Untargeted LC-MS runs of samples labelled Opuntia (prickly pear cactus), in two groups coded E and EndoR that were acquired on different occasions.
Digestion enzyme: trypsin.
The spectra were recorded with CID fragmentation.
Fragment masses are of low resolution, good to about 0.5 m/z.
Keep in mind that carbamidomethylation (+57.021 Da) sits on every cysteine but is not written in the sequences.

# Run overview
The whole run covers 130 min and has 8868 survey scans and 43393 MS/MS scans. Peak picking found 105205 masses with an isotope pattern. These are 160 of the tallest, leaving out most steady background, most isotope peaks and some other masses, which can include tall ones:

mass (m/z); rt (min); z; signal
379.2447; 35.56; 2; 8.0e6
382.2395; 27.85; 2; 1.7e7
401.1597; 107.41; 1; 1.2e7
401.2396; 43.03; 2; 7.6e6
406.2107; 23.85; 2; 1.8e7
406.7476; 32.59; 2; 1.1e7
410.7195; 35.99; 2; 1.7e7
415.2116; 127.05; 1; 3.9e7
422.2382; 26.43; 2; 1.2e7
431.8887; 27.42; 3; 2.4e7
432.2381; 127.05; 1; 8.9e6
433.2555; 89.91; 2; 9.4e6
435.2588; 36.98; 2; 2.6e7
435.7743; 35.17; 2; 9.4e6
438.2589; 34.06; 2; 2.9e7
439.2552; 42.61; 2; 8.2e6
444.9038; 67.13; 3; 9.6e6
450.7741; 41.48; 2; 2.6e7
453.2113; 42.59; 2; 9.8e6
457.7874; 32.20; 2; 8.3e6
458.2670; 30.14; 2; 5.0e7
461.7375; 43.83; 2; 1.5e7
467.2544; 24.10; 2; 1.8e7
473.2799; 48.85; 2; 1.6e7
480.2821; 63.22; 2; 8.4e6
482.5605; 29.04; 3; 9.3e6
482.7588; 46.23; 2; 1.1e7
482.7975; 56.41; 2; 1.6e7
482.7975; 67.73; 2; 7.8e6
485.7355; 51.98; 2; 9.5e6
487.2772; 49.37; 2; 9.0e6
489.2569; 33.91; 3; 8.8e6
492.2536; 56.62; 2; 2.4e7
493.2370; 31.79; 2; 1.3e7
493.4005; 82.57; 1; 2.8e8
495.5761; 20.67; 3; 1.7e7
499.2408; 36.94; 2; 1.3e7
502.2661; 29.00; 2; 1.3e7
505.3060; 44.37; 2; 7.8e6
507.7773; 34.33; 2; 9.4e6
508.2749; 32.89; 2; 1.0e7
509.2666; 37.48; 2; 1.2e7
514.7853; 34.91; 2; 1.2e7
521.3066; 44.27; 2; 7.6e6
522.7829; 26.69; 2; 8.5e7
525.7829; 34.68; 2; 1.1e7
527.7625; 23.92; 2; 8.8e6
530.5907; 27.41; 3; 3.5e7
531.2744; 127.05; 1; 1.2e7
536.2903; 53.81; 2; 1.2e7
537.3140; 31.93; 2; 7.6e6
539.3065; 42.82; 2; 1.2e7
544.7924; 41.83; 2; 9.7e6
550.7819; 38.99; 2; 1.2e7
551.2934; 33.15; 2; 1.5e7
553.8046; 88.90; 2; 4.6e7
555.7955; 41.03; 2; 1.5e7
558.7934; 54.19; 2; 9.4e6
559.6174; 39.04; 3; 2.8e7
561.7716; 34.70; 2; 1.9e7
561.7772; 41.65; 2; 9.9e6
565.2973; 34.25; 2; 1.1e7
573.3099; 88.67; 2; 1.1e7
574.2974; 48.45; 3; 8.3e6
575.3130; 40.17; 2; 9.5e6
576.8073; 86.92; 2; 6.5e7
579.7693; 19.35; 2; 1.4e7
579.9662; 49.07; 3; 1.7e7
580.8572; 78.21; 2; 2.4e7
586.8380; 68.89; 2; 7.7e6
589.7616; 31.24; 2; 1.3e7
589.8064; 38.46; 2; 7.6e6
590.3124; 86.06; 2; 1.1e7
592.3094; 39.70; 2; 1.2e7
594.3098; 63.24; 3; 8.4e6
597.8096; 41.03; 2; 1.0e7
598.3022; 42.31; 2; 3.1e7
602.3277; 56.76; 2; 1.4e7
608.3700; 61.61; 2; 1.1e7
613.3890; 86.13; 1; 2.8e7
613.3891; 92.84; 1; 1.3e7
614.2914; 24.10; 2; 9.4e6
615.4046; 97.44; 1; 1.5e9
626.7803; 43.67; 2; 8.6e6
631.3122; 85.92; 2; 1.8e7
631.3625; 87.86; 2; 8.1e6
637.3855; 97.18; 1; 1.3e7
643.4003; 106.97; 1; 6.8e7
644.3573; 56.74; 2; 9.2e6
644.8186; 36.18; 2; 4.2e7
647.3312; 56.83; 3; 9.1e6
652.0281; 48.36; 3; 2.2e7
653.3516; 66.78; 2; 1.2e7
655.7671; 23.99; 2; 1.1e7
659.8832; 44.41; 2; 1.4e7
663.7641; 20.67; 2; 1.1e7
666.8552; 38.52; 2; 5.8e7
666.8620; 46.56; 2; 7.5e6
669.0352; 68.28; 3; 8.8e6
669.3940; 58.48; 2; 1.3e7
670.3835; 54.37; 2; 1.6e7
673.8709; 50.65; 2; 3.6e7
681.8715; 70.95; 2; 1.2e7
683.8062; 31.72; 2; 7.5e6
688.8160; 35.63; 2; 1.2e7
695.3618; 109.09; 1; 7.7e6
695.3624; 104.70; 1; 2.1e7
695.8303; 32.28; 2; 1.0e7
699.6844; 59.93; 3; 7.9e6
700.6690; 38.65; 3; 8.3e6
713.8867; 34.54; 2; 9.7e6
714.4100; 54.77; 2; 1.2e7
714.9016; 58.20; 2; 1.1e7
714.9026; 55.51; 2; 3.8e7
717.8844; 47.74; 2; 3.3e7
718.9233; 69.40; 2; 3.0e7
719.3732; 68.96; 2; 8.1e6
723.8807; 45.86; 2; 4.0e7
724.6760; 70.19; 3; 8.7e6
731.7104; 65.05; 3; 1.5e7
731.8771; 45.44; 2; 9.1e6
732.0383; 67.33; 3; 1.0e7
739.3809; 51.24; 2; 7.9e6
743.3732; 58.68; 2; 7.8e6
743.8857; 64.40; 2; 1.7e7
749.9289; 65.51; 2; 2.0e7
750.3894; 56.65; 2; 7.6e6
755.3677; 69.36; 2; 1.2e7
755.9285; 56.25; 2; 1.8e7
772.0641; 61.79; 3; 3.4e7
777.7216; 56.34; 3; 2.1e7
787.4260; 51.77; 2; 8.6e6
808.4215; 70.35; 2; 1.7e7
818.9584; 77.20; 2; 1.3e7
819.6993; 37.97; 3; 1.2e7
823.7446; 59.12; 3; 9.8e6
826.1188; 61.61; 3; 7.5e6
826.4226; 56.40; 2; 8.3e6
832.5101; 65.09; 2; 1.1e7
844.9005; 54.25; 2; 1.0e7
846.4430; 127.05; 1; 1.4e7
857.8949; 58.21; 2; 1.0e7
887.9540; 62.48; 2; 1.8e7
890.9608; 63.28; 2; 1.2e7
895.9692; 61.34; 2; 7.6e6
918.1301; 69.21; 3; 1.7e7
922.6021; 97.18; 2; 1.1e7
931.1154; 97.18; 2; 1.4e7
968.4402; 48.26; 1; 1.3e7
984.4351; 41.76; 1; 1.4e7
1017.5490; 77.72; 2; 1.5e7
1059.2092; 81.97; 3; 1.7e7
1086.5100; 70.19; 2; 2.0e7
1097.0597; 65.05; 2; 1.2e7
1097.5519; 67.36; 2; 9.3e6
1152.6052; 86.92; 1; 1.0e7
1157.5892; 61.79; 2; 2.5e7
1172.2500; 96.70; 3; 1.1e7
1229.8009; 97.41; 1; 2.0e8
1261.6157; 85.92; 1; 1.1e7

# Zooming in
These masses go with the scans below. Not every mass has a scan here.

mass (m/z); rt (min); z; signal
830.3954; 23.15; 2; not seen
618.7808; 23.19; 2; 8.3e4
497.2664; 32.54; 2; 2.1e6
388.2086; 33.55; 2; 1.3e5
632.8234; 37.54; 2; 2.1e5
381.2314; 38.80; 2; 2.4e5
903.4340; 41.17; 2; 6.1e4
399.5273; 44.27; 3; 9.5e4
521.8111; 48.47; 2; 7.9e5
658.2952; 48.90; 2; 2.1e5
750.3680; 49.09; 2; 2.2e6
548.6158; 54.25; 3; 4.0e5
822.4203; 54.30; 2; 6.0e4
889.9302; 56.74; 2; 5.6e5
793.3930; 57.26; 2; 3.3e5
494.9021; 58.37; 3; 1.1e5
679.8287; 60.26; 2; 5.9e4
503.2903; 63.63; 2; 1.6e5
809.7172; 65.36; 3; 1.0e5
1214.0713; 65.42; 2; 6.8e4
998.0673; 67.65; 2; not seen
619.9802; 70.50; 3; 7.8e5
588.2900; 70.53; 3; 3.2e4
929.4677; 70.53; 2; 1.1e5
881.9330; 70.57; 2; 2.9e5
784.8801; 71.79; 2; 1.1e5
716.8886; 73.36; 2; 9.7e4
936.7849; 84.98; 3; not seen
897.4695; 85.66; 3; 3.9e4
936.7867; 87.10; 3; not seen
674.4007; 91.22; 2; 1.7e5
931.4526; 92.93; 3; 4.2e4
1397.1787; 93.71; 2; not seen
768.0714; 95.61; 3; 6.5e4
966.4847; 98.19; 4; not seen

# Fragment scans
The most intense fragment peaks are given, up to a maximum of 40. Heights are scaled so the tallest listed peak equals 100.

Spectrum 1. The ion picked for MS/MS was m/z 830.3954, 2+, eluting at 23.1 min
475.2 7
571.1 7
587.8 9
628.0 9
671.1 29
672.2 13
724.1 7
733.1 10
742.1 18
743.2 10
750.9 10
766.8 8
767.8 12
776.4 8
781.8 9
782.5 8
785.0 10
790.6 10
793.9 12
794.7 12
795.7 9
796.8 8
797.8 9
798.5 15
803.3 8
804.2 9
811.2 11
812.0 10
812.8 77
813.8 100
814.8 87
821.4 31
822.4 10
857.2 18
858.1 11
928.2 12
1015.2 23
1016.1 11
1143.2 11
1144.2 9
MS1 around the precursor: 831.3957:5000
Annotation: 671.1 is y6, 742.1 is y7 +A, 857.2 is y8 +D, 928.2 is y9 +A, 1015.2 is y10 +S, 1143.2 is y12 +GA, 724.1 is y7-H2O, 628.0 is b7-NH3, 821.4 is precursor-H2O++, 672.2 is y6 isotope, 743.2 is y7 isotope, 858.1 is y8 isotope, 1016.1 is y10 isotope, 1144.2 is y12 isotope
Call: QTASEGASADAPVAQEK
Assignment confidence: very strong, 99%

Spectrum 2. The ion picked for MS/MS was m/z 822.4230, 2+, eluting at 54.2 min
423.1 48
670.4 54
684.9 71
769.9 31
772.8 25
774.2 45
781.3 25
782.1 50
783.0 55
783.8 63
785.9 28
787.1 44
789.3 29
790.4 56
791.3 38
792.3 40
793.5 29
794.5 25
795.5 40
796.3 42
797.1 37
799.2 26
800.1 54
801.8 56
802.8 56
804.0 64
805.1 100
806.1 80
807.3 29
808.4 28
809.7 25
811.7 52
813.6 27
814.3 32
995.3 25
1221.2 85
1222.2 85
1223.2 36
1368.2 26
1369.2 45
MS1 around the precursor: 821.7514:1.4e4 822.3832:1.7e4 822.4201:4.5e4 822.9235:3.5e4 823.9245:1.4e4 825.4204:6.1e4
Annotation: 995.3 is y9, 423.1 is b3 +FKF, 684.9 is y12++ or b12++, 813.6 is precursor-H2O++
Call: FKFPEGSVELYAEK
Assignment confidence: strong, 85%
Alternative assignments: anything else (very weak, 15%)

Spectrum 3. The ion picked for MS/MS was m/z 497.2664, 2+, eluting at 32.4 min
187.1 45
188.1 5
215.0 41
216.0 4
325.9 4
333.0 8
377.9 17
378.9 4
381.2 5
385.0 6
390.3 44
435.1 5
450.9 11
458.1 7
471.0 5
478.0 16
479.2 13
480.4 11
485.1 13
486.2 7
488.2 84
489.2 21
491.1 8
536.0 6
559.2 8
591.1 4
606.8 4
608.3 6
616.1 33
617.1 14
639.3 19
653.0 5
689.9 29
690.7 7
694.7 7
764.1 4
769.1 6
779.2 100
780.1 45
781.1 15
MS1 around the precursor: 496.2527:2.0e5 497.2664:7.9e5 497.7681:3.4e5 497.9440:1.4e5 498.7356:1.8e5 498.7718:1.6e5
Annotation: 458.1 is y4, 559.2 is y5 +T, 616.1 is y6 +G, 779.2 is y7 +Y, 390.3 is y7++, 215.0 is b2 +DV, 377.9 is b3 +Y, 435.1 is b4 +G, 536.0 is b5 +T, 187.1 is a2, 488.2 is precursor-H2O++, 378.9 is b3 isotope, 617.1 is y6 isotope, 780.1 is y7 isotope
Call: DVYGTPITK
Assignment confidence: weak, 55%
Alternative assignments: anything else (weak, 45%)

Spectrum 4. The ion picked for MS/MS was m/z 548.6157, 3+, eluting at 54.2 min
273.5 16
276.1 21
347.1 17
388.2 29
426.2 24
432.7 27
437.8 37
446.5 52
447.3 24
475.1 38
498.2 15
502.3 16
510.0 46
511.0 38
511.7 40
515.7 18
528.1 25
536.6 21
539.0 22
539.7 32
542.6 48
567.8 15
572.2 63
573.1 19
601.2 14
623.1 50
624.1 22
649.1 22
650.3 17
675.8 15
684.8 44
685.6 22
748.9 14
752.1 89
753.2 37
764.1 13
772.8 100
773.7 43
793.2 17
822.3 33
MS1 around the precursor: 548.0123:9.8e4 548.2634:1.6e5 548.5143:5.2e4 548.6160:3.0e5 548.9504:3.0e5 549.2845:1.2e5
Annotation: 347.1 is y3 +AEK, 510.0 is y4 +Y, 623.1 is y5 +L, 752.1 is y6 +E, 426.2 is y7++ +V, 498.2 is y9++ +GS, 748.9 is y13++, 793.2 is b7, 446.5 is b8++ +V, 511.7 is b9++ +E, 567.8 is b10++ +L, 388.2 is b7-H2O++, 276.1 is y2 or b2, 649.1 is b5 or b11++, 675.8 is b12-H2O++ or y12-H2O++, 684.8 is y12++ or b12++, 542.6 is precursor-H2O+++, 624.1 is y5 isotope, 753.2 is y6 isotope
Call: FKFPEGSVELYAEK
Assignment confidence: very strong, 99%

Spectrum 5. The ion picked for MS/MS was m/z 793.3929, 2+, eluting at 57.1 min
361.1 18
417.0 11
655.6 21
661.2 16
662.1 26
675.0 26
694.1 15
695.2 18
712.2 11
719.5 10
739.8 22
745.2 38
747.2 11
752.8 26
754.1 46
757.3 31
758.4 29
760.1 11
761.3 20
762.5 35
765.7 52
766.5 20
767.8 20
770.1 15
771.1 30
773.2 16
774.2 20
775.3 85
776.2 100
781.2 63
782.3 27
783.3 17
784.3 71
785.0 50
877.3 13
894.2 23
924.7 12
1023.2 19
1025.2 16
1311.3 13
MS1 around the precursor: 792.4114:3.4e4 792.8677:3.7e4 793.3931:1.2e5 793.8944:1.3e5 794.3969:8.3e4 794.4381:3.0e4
Annotation: 361.1 is y3 +LTK, 694.1 is y6 +SM[+15.9949]V, 781.2 is y7 +S, 894.2 is y8 +I, 1023.2 is y9 +E, 655.6 is y12++ +SAE, 877.3 is y8-NH3, 417.0 is b4-NH3, 675.0 is b6-NH3, 784.3 is precursor-H2O++, 785.0 is precursor-NH3++, 782.3 is y7 isotope
Call: QFSAEEISSM[+15.9949]VLTK
Assignment confidence: strong, 90%

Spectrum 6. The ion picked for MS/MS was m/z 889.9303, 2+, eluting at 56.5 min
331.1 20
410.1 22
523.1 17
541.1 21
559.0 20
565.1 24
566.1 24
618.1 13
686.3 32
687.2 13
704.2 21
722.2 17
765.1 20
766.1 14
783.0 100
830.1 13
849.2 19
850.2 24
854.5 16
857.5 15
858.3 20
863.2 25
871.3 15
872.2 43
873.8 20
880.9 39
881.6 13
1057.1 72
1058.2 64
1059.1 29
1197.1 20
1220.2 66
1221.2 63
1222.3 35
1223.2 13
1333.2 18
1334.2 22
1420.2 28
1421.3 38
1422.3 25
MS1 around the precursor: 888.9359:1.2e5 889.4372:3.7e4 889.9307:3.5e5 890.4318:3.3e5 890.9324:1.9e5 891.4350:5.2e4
Annotation: 331.1 is y3 +ALK, 618.1 is y6 +TDA, 765.1 is y7 +M[+15.9949], 1057.1 is y9 +YE, 1220.2 is y10 +Y, 1333.2 is y11 +L, 559.0 is b6, 722.2 is b7 +Y, 541.1 is b6-H2O, 704.2 is b7-H2O, 880.9 is precursor-H2O++, 1221.2 is y10 isotope
Call: STGISLYYEM[+15.9949]TDAALK
Assignment confidence: strong, 85%
Alternative assignments: anything else (very weak, 15%)

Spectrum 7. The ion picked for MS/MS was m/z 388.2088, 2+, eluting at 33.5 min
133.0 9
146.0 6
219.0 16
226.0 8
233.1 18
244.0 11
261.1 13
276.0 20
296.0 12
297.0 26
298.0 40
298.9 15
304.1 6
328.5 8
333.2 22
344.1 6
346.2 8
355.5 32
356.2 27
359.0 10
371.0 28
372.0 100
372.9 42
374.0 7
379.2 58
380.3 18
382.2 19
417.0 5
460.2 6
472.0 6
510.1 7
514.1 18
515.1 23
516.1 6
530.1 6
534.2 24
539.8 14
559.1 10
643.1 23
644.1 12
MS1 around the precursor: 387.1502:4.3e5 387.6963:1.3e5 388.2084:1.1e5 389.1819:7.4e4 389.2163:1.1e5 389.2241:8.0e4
Annotation: no ion series assigned
Call: no reliable match

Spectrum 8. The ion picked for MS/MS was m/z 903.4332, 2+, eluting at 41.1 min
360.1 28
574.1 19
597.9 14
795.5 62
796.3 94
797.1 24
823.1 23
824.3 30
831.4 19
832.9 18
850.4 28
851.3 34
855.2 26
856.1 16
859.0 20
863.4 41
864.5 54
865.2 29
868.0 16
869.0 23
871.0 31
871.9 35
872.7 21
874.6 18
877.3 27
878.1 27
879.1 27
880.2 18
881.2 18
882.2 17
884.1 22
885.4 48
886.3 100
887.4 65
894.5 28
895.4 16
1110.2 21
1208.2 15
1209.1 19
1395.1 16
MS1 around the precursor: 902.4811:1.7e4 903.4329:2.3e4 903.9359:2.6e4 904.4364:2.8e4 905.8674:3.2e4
Annotation: 360.1 is y3 +GQR, 574.1 is y5 +TI, 796.3 is y14++, 831.4 is y15++ +A, 894.5 is precursor-H2O++
Call: SGAPVWNNTSAM[+15.9949]TIGQR
Assignment confidence: weak, 40%
Alternative assignments: anything else (weak, 60%)

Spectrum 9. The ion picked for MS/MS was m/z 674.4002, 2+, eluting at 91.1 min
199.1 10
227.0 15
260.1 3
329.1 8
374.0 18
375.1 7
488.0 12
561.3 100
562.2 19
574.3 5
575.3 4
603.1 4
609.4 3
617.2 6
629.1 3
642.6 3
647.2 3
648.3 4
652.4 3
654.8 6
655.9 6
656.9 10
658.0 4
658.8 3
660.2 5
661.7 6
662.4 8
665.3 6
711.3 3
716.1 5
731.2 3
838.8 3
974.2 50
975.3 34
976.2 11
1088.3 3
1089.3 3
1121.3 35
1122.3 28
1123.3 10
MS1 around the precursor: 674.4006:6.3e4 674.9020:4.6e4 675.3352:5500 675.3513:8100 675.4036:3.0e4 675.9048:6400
Annotation: 260.1 is y2 +IK, 375.1 is y3 +D, 617.2 is y5 +EL, 974.2 is y8 +PFL, 1121.3 is y9 +F, 561.3 is y9++, 227.0 is b2 +LI, 374.0 is b3 +F, 731.2 is b6 +PFL, 199.1 is a2, 488.0 is y4 or y8++, 665.3 is precursor-H2O++, 975.3 is y8 isotope, 1122.3 is y9 isotope
Call: LIFPFLELDIK
Assignment confidence: weak, 50%
Alternative assignments: LIFPFLELDLK (weak, 50%)

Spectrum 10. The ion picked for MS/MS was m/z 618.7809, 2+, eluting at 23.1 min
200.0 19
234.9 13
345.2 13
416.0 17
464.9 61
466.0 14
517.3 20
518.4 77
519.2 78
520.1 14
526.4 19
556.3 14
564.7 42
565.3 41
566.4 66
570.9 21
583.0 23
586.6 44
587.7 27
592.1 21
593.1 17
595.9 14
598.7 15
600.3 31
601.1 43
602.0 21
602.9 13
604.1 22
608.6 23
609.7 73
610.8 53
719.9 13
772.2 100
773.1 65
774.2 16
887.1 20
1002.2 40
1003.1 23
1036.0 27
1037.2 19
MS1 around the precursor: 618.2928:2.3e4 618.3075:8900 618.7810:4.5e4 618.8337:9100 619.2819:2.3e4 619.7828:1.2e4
Annotation: 345.2 is y3 +AVR, 416.0 is y4 +A, 517.3 is y5 +T, 604.1 is y6 +S, 772.2 is y8 +PA, 887.1 is y9 +D, 1002.2 is y10 +D, 234.9 is b2 +SM[+15.9949], 464.9 is b4 +DD, 719.9 is b7 +PAS, 609.7 is precursor-H2O++, 466.0 is b4 isotope, 1003.1 is y10 isotope
Call: SM[+15.9949]DDPASTAAVR
Assignment confidence: very strong, 99%

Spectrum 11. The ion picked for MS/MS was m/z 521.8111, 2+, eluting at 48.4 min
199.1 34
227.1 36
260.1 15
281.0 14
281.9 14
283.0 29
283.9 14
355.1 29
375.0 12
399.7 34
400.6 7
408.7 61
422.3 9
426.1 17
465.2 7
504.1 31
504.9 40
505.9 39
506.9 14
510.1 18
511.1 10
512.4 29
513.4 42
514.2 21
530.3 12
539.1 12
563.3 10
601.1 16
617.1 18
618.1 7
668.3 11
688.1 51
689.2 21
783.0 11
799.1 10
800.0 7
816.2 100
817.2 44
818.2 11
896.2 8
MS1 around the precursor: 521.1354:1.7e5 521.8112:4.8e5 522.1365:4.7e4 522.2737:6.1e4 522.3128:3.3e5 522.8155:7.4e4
Annotation: 260.1 is y2 +LK, 375.0 is y3 +D, 504.1 is y4 +E, 617.1 is y5 +I, 688.1 is y6 +A, 816.2 is y7 +Q, 408.7 is y7++, 465.2 is y8++ +I, 227.1 is b2 +LI, 355.1 is b3 +Q, 426.1 is b4 +A, 539.1 is b5 +I, 668.3 is b6 +E, 896.2 is b8 +DL, 199.1 is a2, 618.1 is y5 isotope, 689.2 is y6 isotope, 817.2 is y7 isotope
Call: LIQAIEDLK
Assignment confidence: very strong, 99%

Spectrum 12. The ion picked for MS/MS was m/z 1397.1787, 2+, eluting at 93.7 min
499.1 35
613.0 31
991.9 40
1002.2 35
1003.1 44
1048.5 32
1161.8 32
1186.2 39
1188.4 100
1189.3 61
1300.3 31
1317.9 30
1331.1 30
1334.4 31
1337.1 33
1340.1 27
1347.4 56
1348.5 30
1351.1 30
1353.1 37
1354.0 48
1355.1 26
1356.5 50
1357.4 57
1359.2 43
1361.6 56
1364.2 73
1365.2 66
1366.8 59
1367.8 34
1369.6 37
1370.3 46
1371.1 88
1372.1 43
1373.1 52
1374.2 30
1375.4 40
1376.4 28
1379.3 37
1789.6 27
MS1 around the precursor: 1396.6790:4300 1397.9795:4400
Annotation: no ion series assigned
Call: unidentified

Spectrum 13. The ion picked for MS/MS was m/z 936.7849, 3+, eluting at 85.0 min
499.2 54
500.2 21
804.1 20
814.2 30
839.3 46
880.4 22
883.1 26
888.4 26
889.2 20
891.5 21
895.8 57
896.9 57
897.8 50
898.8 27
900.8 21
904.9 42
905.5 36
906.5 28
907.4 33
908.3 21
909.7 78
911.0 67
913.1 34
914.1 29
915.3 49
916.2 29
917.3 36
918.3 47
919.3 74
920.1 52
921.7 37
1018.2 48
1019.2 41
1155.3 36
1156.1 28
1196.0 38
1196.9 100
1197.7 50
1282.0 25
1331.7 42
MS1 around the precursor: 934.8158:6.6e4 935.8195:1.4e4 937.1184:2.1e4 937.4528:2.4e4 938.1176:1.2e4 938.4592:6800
Annotation: 499.2 is y5, 814.2 is y8 +SDL, 1018.2 is y10 +GM[+15.9949], 1196.9 is y23++, 804.1 is b15++, 839.3 is b16++ +A, 895.8 is b17++ +L, 1155.3 is b22++, 1282.0 is b25++ +PGV, 1331.7 is b26++ +V, 915.3 is b18-H2O++, 500.2 is y5 isotope
Call: TDSIPVDAETMDM[+15.9949]LAALGM[+15.9949]SDLPGVVK
Assignment confidence: very weak, 35%
Alternative assignments: TDSIPVDAETM[+15.9949]DMLAALGM[+15.9949]SDLPGVVK (very weak, 25%); anything else (weak, 40%)

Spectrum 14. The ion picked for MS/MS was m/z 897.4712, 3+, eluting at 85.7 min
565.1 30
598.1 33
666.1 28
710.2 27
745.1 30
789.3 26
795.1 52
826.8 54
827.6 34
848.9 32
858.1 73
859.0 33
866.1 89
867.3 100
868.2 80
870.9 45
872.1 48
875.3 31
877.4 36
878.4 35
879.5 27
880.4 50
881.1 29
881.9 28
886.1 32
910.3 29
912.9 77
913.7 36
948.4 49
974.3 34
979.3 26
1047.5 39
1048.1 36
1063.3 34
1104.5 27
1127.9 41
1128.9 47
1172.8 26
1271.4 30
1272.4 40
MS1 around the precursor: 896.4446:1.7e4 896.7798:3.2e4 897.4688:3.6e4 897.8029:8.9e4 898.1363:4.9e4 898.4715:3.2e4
Annotation: 565.1 is y5, 666.1 is y6 +T, 979.3 is y9 +LAE, 1047.5 is y21++, 912.9 is b19++, 948.4 is b20++ +A, 1172.8 is b24++
Call: LDGLVVIGGVTSNTDAAQLAETFAEAK
Assignment confidence: strong, 90%

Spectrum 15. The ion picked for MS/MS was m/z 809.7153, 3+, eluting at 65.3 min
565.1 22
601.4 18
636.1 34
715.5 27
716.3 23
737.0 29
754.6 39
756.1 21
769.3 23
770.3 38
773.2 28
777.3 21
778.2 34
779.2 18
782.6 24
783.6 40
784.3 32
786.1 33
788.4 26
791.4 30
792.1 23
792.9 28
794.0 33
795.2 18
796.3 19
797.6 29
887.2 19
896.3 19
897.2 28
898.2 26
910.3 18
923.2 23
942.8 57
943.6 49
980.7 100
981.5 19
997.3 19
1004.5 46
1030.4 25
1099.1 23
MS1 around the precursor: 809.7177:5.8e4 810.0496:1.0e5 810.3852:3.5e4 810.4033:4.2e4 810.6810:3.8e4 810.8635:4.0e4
Annotation: 565.1 is y4, 636.1 is y5 +A, 737.0 is y6 +T, 923.2 is y7 +W, 997.3 is b9, 896.3 is b16++, 715.5 is b13-H2O++ or y12++
Call: IVESPCVLVTGEYGWTANM[+15.9949]ER
Assignment confidence: strong, 90%

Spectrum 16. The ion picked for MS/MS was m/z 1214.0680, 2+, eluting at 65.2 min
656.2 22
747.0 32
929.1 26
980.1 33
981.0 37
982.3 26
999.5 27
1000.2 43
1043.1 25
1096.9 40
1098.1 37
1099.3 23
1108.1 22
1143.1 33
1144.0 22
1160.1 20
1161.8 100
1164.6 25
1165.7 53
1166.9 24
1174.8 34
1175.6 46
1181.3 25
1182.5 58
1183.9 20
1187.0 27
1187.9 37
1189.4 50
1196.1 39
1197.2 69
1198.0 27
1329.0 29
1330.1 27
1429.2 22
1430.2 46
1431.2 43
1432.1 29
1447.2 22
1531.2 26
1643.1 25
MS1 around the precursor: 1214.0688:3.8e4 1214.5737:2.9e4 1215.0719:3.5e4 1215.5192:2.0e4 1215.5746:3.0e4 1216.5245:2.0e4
Annotation: 980.1 is y8, 1143.1 is y9 +Y, 1430.2 is y12 +TGE, 1000.2 is y17++, 1043.1 is y18++ +S, 1108.1 is y19++ +E, 1098.1 is b10, 656.2 is y11-H2O++, 1099.3 is b10 isotope, 1144.0 is y9 isotope, 1431.2 is y12 isotope
Call: IVESPCVLVTGEYGWTANM[+15.9949]ER
Assignment confidence: moderate, 65%
Alternative assignments: anything else (very weak, 35%)

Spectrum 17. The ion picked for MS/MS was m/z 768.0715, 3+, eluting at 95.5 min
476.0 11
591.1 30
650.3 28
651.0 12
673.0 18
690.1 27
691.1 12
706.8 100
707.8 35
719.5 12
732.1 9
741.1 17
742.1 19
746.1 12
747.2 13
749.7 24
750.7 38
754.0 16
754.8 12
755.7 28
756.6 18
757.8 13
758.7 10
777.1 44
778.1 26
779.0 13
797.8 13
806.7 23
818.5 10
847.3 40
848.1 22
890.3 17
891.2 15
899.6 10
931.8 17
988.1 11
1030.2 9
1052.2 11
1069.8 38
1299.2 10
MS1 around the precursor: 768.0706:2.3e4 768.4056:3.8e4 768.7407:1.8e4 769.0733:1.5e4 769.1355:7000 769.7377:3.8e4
Annotation: 476.0 is y4, 591.1 is y5 +D, 690.1 is y6 +V, 777.1 is y7 +S, 890.3 is y8 +L, 706.8 is b14++, 806.7 is b16++ +LS, 797.8 is b16-H2O++, 847.3 is b17-H2O++, 1069.8 is b21-H2O++, 650.3 is b13++ or b7-H2O, 691.1 is y6 isotope, 778.1 is y7 isotope
Call: INAINAASEAACLILSVDETVK
Assignment confidence: strong, 90%

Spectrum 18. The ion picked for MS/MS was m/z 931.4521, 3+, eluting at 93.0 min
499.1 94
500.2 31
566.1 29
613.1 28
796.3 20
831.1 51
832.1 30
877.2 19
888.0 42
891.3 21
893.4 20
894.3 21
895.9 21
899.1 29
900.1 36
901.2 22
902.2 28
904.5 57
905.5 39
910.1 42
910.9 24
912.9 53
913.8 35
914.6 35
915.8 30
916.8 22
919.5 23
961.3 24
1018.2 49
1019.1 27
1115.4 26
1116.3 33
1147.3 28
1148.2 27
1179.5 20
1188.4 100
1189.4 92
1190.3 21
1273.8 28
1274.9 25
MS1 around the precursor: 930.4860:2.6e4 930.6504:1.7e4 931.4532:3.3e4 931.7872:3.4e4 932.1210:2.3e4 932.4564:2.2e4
Annotation: 499.1 is y5, 961.3 is y9, 1018.2 is y10 +G, 566.1 is y11++ +L, 1188.4 is y23++, 613.1 is b6, 831.1 is b16++, 888.0 is b17++ +L, 1147.3 is b22++, 1179.5 is y23-H2O++, 796.3 is y8-H2O or b15++, 1273.8 is b25++ or y13, 500.2 is y5 isotope, 1019.1 is y10 isotope
Call: TDSIPVDAETMDMLAALGM[+15.9949]SDLPGVVK
Assignment confidence: strong, 90%

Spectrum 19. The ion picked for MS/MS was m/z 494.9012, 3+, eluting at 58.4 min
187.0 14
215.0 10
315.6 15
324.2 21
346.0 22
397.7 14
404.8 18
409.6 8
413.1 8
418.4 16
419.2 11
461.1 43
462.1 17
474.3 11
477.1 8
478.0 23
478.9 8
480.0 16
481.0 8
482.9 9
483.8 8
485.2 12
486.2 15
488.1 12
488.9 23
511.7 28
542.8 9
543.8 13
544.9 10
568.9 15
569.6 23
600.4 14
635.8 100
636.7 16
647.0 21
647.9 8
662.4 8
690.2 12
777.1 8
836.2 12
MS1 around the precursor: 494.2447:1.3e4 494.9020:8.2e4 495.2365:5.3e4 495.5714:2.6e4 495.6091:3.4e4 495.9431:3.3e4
Annotation: no ion series assigned
Call: unknown

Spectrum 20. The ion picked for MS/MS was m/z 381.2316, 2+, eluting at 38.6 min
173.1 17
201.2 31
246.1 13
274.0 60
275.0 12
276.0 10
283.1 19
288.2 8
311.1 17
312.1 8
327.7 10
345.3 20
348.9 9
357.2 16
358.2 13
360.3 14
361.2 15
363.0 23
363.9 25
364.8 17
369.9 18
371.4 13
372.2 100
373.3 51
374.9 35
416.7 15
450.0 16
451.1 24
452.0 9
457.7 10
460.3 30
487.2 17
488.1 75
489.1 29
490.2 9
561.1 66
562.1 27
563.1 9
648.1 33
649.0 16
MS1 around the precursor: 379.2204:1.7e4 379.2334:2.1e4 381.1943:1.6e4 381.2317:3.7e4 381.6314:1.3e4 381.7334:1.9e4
Annotation: no ion series assigned
Call: unknown

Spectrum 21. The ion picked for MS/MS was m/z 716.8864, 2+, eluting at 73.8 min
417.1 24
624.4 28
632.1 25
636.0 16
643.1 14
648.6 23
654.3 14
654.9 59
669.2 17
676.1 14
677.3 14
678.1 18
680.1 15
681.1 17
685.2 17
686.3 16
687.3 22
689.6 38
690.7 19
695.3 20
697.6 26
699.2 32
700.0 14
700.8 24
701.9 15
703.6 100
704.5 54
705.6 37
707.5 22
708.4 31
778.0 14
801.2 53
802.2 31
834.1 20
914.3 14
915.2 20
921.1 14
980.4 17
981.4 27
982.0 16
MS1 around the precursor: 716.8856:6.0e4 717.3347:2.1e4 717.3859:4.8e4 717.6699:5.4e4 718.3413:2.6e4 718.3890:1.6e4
Annotation: 417.1 is y3 +LER, 643.1 is y5 +LL, 801.2 is y7 +GT, 914.3 is y8 +L, 624.4 is y10++ +M[+15.9949]W, 632.1 is b5, 802.2 is y7 isotope
Call: ANM[+15.9949]WLGTLLLER
Assignment confidence: weak, 45%
Alternative assignments: ANM[+15.9949]WLGTLLIER (weak, 45%)

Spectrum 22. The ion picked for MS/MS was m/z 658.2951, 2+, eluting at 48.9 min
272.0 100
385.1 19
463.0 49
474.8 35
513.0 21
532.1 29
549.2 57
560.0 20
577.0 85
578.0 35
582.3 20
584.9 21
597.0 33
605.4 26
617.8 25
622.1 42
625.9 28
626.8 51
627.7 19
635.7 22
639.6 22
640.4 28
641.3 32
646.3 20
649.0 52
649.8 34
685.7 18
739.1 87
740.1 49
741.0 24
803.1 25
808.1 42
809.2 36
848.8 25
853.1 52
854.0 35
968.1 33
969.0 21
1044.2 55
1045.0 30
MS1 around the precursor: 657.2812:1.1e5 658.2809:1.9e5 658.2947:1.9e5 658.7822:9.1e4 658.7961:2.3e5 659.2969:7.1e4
Annotation: 272.0 is y2 +PR, 385.1 is y3 +I, 532.1 is y4 +M[+15.9949], 808.1 is y6 +FE, 968.1 is y7 +C, 549.2 is y8++ +E, 584.9 is y9++ +A, 1044.2 is b8, 649.0 is precursor-H2O++, 969.0 is y7 isotope, 1045.0 is b8 isotope
Call: FAECFEM[+15.9949]IPR
Assignment confidence: very strong, 99%

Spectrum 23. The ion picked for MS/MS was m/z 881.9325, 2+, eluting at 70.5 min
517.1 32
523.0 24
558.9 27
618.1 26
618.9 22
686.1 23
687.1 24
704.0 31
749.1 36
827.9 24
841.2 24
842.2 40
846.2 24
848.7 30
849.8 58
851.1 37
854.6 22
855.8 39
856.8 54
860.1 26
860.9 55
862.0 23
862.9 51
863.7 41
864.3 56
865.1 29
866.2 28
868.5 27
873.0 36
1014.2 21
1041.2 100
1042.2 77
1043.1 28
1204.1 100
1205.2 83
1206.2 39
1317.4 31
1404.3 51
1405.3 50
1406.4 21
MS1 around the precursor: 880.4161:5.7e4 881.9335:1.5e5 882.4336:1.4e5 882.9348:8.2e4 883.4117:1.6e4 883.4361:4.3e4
Against scan 6, the neutral mass is about 16.00 Da lighter. The peaks in common include scan 6's b6 and y6. Moved by the same mass: that scan's y7 to 749.1, y9 to 1041.2, y10 to 1204.1, y11 to 1317.4.
Annotation: 517.1 is y5, 618.1 is y6 +T, 749.1 is y7 +M, 1041.2 is y9 +YE, 1204.1 is y10 +Y, 1317.4 is y11 +L, 1404.3 is y12 +S, 558.9 is b6, 1014.2 is b9 +YYE, 860.1 is y8-H2O, 873.0 is precursor-H2O++, 1042.2 is y9 isotope, 1205.2 is y10 isotope, 1405.3 is y12 isotope
Call: STGISLYYEMTDAALK
Assignment confidence: strong, 90%

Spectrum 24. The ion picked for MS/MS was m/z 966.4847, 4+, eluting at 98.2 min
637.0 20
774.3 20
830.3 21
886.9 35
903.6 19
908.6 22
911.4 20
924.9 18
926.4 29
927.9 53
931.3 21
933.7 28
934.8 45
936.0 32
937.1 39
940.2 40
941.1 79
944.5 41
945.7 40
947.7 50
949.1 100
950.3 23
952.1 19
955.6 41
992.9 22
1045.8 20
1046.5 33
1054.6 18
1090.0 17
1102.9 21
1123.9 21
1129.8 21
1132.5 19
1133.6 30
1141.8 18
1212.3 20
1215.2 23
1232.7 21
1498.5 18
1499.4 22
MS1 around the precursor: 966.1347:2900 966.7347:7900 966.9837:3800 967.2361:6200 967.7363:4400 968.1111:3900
Annotation: 940.2 is y10, 1102.9 is y22++
Call: VIFVPDYNVSVAELLIPASELSQHISTAGM[+15.9949]EASGTSN
Assignment confidence: weak, 55%
Alternative assignments: anything else (weak, 45%)

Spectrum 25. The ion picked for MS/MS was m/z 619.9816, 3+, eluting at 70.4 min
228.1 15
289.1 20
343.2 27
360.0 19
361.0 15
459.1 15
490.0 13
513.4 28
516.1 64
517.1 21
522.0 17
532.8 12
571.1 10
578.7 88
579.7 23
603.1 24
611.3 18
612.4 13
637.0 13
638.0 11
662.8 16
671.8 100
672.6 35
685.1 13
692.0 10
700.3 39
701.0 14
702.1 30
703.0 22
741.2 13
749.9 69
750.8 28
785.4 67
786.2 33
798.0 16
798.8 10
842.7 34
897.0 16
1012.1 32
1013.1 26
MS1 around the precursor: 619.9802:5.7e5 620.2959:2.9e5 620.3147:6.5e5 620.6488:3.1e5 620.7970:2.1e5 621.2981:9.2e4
Annotation: 289.1 is y2 +NR, 360.0 is y3 +A, 459.1 is y4 +V, 516.1 is y5 +G, 702.1 is y6 +W, 532.8 is y9++ +TFL, 522.0 is b9++, 578.7 is b10++ +L, 671.8 is b11++ +W, 700.3 is b12++ +G, 749.9 is b13++ +V, 785.4 is b14++ +A, 842.7 is b15++ +N, 685.1 is y6-NH3, 662.8 is b11-H2O++, 517.1 is y5 isotope
Call: HETANIETFLWGVANR
Assignment confidence: very strong, 99%

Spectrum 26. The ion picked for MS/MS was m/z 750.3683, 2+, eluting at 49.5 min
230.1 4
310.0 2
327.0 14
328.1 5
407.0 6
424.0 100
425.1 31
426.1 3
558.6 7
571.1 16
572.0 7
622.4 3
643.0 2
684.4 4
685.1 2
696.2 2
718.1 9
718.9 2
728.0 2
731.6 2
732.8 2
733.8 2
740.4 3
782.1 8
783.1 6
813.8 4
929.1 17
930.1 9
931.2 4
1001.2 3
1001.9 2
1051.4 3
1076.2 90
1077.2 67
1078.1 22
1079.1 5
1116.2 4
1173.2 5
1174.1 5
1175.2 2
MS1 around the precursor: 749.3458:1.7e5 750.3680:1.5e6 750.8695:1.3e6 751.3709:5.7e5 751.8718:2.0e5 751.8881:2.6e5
Annotation: 230.1 is y2 +PN, 327.0 is y3 +P, 424.0 is y4 +P, 571.1 is y5 +F, 718.1 is y6 +F, 782.1 is b8, 929.1 is b9 +F, 1076.2 is b10 +F, 1173.2 is b11 +P, 310.0 is y3-NH3, 407.0 is y4-NH3, 425.1 is y4 isotope, 572.0 is y5 isotope, 718.9 is y6 isotope, 930.1 is b9 isotope, 1077.2 is b10 isotope
Call: SANTSHAIFFPPPN
Assignment confidence: strong, 90%

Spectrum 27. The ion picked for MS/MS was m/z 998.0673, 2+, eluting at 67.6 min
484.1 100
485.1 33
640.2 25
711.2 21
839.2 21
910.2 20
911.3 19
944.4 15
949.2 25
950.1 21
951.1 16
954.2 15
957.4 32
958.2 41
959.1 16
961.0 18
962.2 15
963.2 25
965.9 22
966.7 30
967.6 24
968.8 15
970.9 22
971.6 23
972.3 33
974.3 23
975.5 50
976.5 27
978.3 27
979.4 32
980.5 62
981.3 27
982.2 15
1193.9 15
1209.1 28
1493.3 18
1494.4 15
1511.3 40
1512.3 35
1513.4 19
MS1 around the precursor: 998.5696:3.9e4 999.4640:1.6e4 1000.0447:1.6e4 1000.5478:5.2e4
Annotation: 484.1 is y4, 640.2 is y6 +GV, 839.2 is y8 +QA, 910.2 is y9 +A, 972.3 is b10, 954.2 is b10-H2O, 944.4 is a10, 711.2 is b7-H2O or y7, 485.1 is y4 isotope
Call: TVAITDQATALAQAGVPVIR
Assignment confidence: strong, 90%

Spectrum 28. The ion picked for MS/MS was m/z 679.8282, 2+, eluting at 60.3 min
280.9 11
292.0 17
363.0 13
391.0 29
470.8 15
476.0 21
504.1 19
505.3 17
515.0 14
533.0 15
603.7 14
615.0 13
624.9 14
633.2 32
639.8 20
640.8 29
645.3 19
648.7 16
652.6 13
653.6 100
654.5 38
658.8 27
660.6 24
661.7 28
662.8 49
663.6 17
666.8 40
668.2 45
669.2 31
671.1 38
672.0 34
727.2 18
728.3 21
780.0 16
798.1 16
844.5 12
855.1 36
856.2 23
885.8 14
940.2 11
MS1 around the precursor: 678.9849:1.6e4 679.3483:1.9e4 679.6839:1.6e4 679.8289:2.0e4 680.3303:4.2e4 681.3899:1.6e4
Annotation: no ion series assigned
Call: unidentified

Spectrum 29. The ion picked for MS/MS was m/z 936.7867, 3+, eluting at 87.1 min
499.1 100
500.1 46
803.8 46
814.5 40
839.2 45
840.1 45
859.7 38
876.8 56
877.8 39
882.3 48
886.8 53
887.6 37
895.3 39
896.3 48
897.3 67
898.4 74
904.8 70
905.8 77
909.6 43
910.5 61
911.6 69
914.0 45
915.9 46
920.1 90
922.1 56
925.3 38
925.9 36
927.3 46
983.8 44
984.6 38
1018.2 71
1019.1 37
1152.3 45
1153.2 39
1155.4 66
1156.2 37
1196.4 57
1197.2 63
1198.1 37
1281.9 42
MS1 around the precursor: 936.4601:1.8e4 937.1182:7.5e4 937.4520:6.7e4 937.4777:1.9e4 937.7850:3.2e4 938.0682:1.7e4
Annotation: 499.1 is y5, 814.5 is y8 +SDL, 1196.4 is y23++, 803.8 is b15++, 896.3 is b17++ +AL, 1281.9 is b25++
Call: TDSIPVDAETMDM[+15.9949]LAALGM[+15.9949]SDLPGVVK
Assignment confidence: very weak, 35%
Alternative assignments: TDSIPVDAETM[+15.9949]DMLAALGM[+15.9949]SDLPGVVK (very weak, 25%); anything else (weak, 40%)

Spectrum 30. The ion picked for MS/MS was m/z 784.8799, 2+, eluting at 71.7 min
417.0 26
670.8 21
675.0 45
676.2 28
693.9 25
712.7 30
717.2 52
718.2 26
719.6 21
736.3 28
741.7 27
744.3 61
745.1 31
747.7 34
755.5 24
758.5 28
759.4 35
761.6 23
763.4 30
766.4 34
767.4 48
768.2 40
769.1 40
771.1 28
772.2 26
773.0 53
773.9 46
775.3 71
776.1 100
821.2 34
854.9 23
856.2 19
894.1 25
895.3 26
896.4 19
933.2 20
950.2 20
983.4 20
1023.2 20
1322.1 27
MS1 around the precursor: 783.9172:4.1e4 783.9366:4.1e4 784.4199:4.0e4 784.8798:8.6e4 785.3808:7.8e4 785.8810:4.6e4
Annotation: 417.0 is b4, 675.0 is b6 +EE, 776.1 is precursor-H2O++
Call: [-17.0265]-QFSAEEISSM[+15.9949]VLTK
Assignment confidence: strong, 90%

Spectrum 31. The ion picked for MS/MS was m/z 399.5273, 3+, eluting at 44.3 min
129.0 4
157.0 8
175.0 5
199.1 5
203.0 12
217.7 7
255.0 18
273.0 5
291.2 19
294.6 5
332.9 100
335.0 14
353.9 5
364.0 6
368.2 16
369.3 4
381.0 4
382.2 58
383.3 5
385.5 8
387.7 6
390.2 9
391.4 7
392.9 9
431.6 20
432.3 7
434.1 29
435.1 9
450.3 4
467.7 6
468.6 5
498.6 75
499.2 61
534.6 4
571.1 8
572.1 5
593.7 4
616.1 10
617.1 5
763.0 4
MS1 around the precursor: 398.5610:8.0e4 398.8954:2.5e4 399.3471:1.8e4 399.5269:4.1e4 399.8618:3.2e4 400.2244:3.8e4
Annotation: 175.0 is y1 +R, 335.0 is y2 +C, 434.1 is y3 +V, 217.7 is y3++, 291.2 is y4++ +F, 616.1 is b5, 431.6 is b7++ +FV, 157.0 is y1-H2O, 364.0 is b3-H2O, 382.2 is b6++ or b3, 435.1 is y3 isotope
Call: FHPSFFVCR
Assignment confidence: strong, 95%

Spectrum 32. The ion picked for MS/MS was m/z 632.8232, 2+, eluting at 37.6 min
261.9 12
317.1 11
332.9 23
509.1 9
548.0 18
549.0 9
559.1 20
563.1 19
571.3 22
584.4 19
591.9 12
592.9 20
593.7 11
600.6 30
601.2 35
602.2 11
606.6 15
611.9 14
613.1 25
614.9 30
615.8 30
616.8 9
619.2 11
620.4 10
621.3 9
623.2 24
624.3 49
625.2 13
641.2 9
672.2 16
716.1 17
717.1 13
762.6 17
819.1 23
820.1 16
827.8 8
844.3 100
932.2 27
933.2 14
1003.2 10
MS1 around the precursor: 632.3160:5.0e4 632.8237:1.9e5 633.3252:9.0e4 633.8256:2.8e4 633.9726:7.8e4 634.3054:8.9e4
Annotation: 317.1 is y3 +GLK, 559.1 is y5 +NQ, 672.2 is y6 +L, 819.1 is y7 +M[+15.9949], 932.2 is y8 +L, 1003.2 is y9 +A, 261.9 is b2 +M[+15.9949]N, 332.9 is b3 +A, 592.9 is b5 +LM[+15.9949], 933.2 is y8 isotope
Call: M[+15.9949]NALM[+15.9949]LNQGLK
Assignment confidence: very strong, 99%

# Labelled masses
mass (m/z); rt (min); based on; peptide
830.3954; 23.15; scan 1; QTASEGASADAPVAQEK
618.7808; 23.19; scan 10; SM[+15.9949]DDPASTAAVR
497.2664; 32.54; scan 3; DVYGTPITK (uncertain)
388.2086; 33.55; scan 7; not assigned
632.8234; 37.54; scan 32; M[+15.9949]NALM[+15.9949]LNQGLK
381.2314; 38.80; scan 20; not assigned
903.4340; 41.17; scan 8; SGAPVWNNTSAM[+15.9949]TIGQR (only a guess)
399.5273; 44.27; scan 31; FHPSFFVCR
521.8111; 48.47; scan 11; LIQAIEDLK
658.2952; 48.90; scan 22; FAECFEM[+15.9949]IPR
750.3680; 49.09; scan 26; SANTSHAIFFPPPN
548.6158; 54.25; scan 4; FKFPEGSVELYAEK
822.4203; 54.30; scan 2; FKFPEGSVELYAEK
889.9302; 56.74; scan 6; STGISLYYEM[+15.9949]TDAALK
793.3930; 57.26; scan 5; QFSAEEISSM[+15.9949]VLTK
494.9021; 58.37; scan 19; not assigned
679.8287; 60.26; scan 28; not assigned
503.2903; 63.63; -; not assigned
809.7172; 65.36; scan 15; IVESPCVLVTGEYGWTANM[+15.9949]ER
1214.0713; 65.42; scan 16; IVESPCVLVTGEYGWTANM[+15.9949]ER (uncertain)
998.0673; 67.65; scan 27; TVAITDQATALAQAGVPVIR
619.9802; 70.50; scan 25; HETANIETFLWGVANR
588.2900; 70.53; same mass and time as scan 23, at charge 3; STGISLYYEMTDAALK
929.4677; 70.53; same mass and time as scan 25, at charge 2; HETANIETFLWGVANR
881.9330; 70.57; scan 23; STGISLYYEMTDAALK
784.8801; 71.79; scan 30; [-17.0265]-QFSAEEISSM[+15.9949]VLTK
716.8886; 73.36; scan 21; ANM[+15.9949]WLGTLLLER (I or L uncertain)
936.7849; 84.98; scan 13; TDSIPVDAETMDM[+15.9949]LAALGM[+15.9949]SDLPGVVK (only a guess)
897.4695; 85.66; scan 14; LDGLVVIGGVTSNTDAAQLAETFAEAK
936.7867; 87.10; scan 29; TDSIPVDAETMDM[+15.9949]LAALGM[+15.9949]SDLPGVVK (only a guess)
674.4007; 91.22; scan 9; LIFPFLELDIK (I or L uncertain)
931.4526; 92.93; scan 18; TDSIPVDAETMDMLAALGM[+15.9949]SDLPGVVK
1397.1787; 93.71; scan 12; not assigned
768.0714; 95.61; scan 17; INAINAASEAACLILSVDETVK
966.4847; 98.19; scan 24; VIFVPDYNVSVAELLIPASELSQHISTAGM[+15.9949]EASGTSN (uncertain)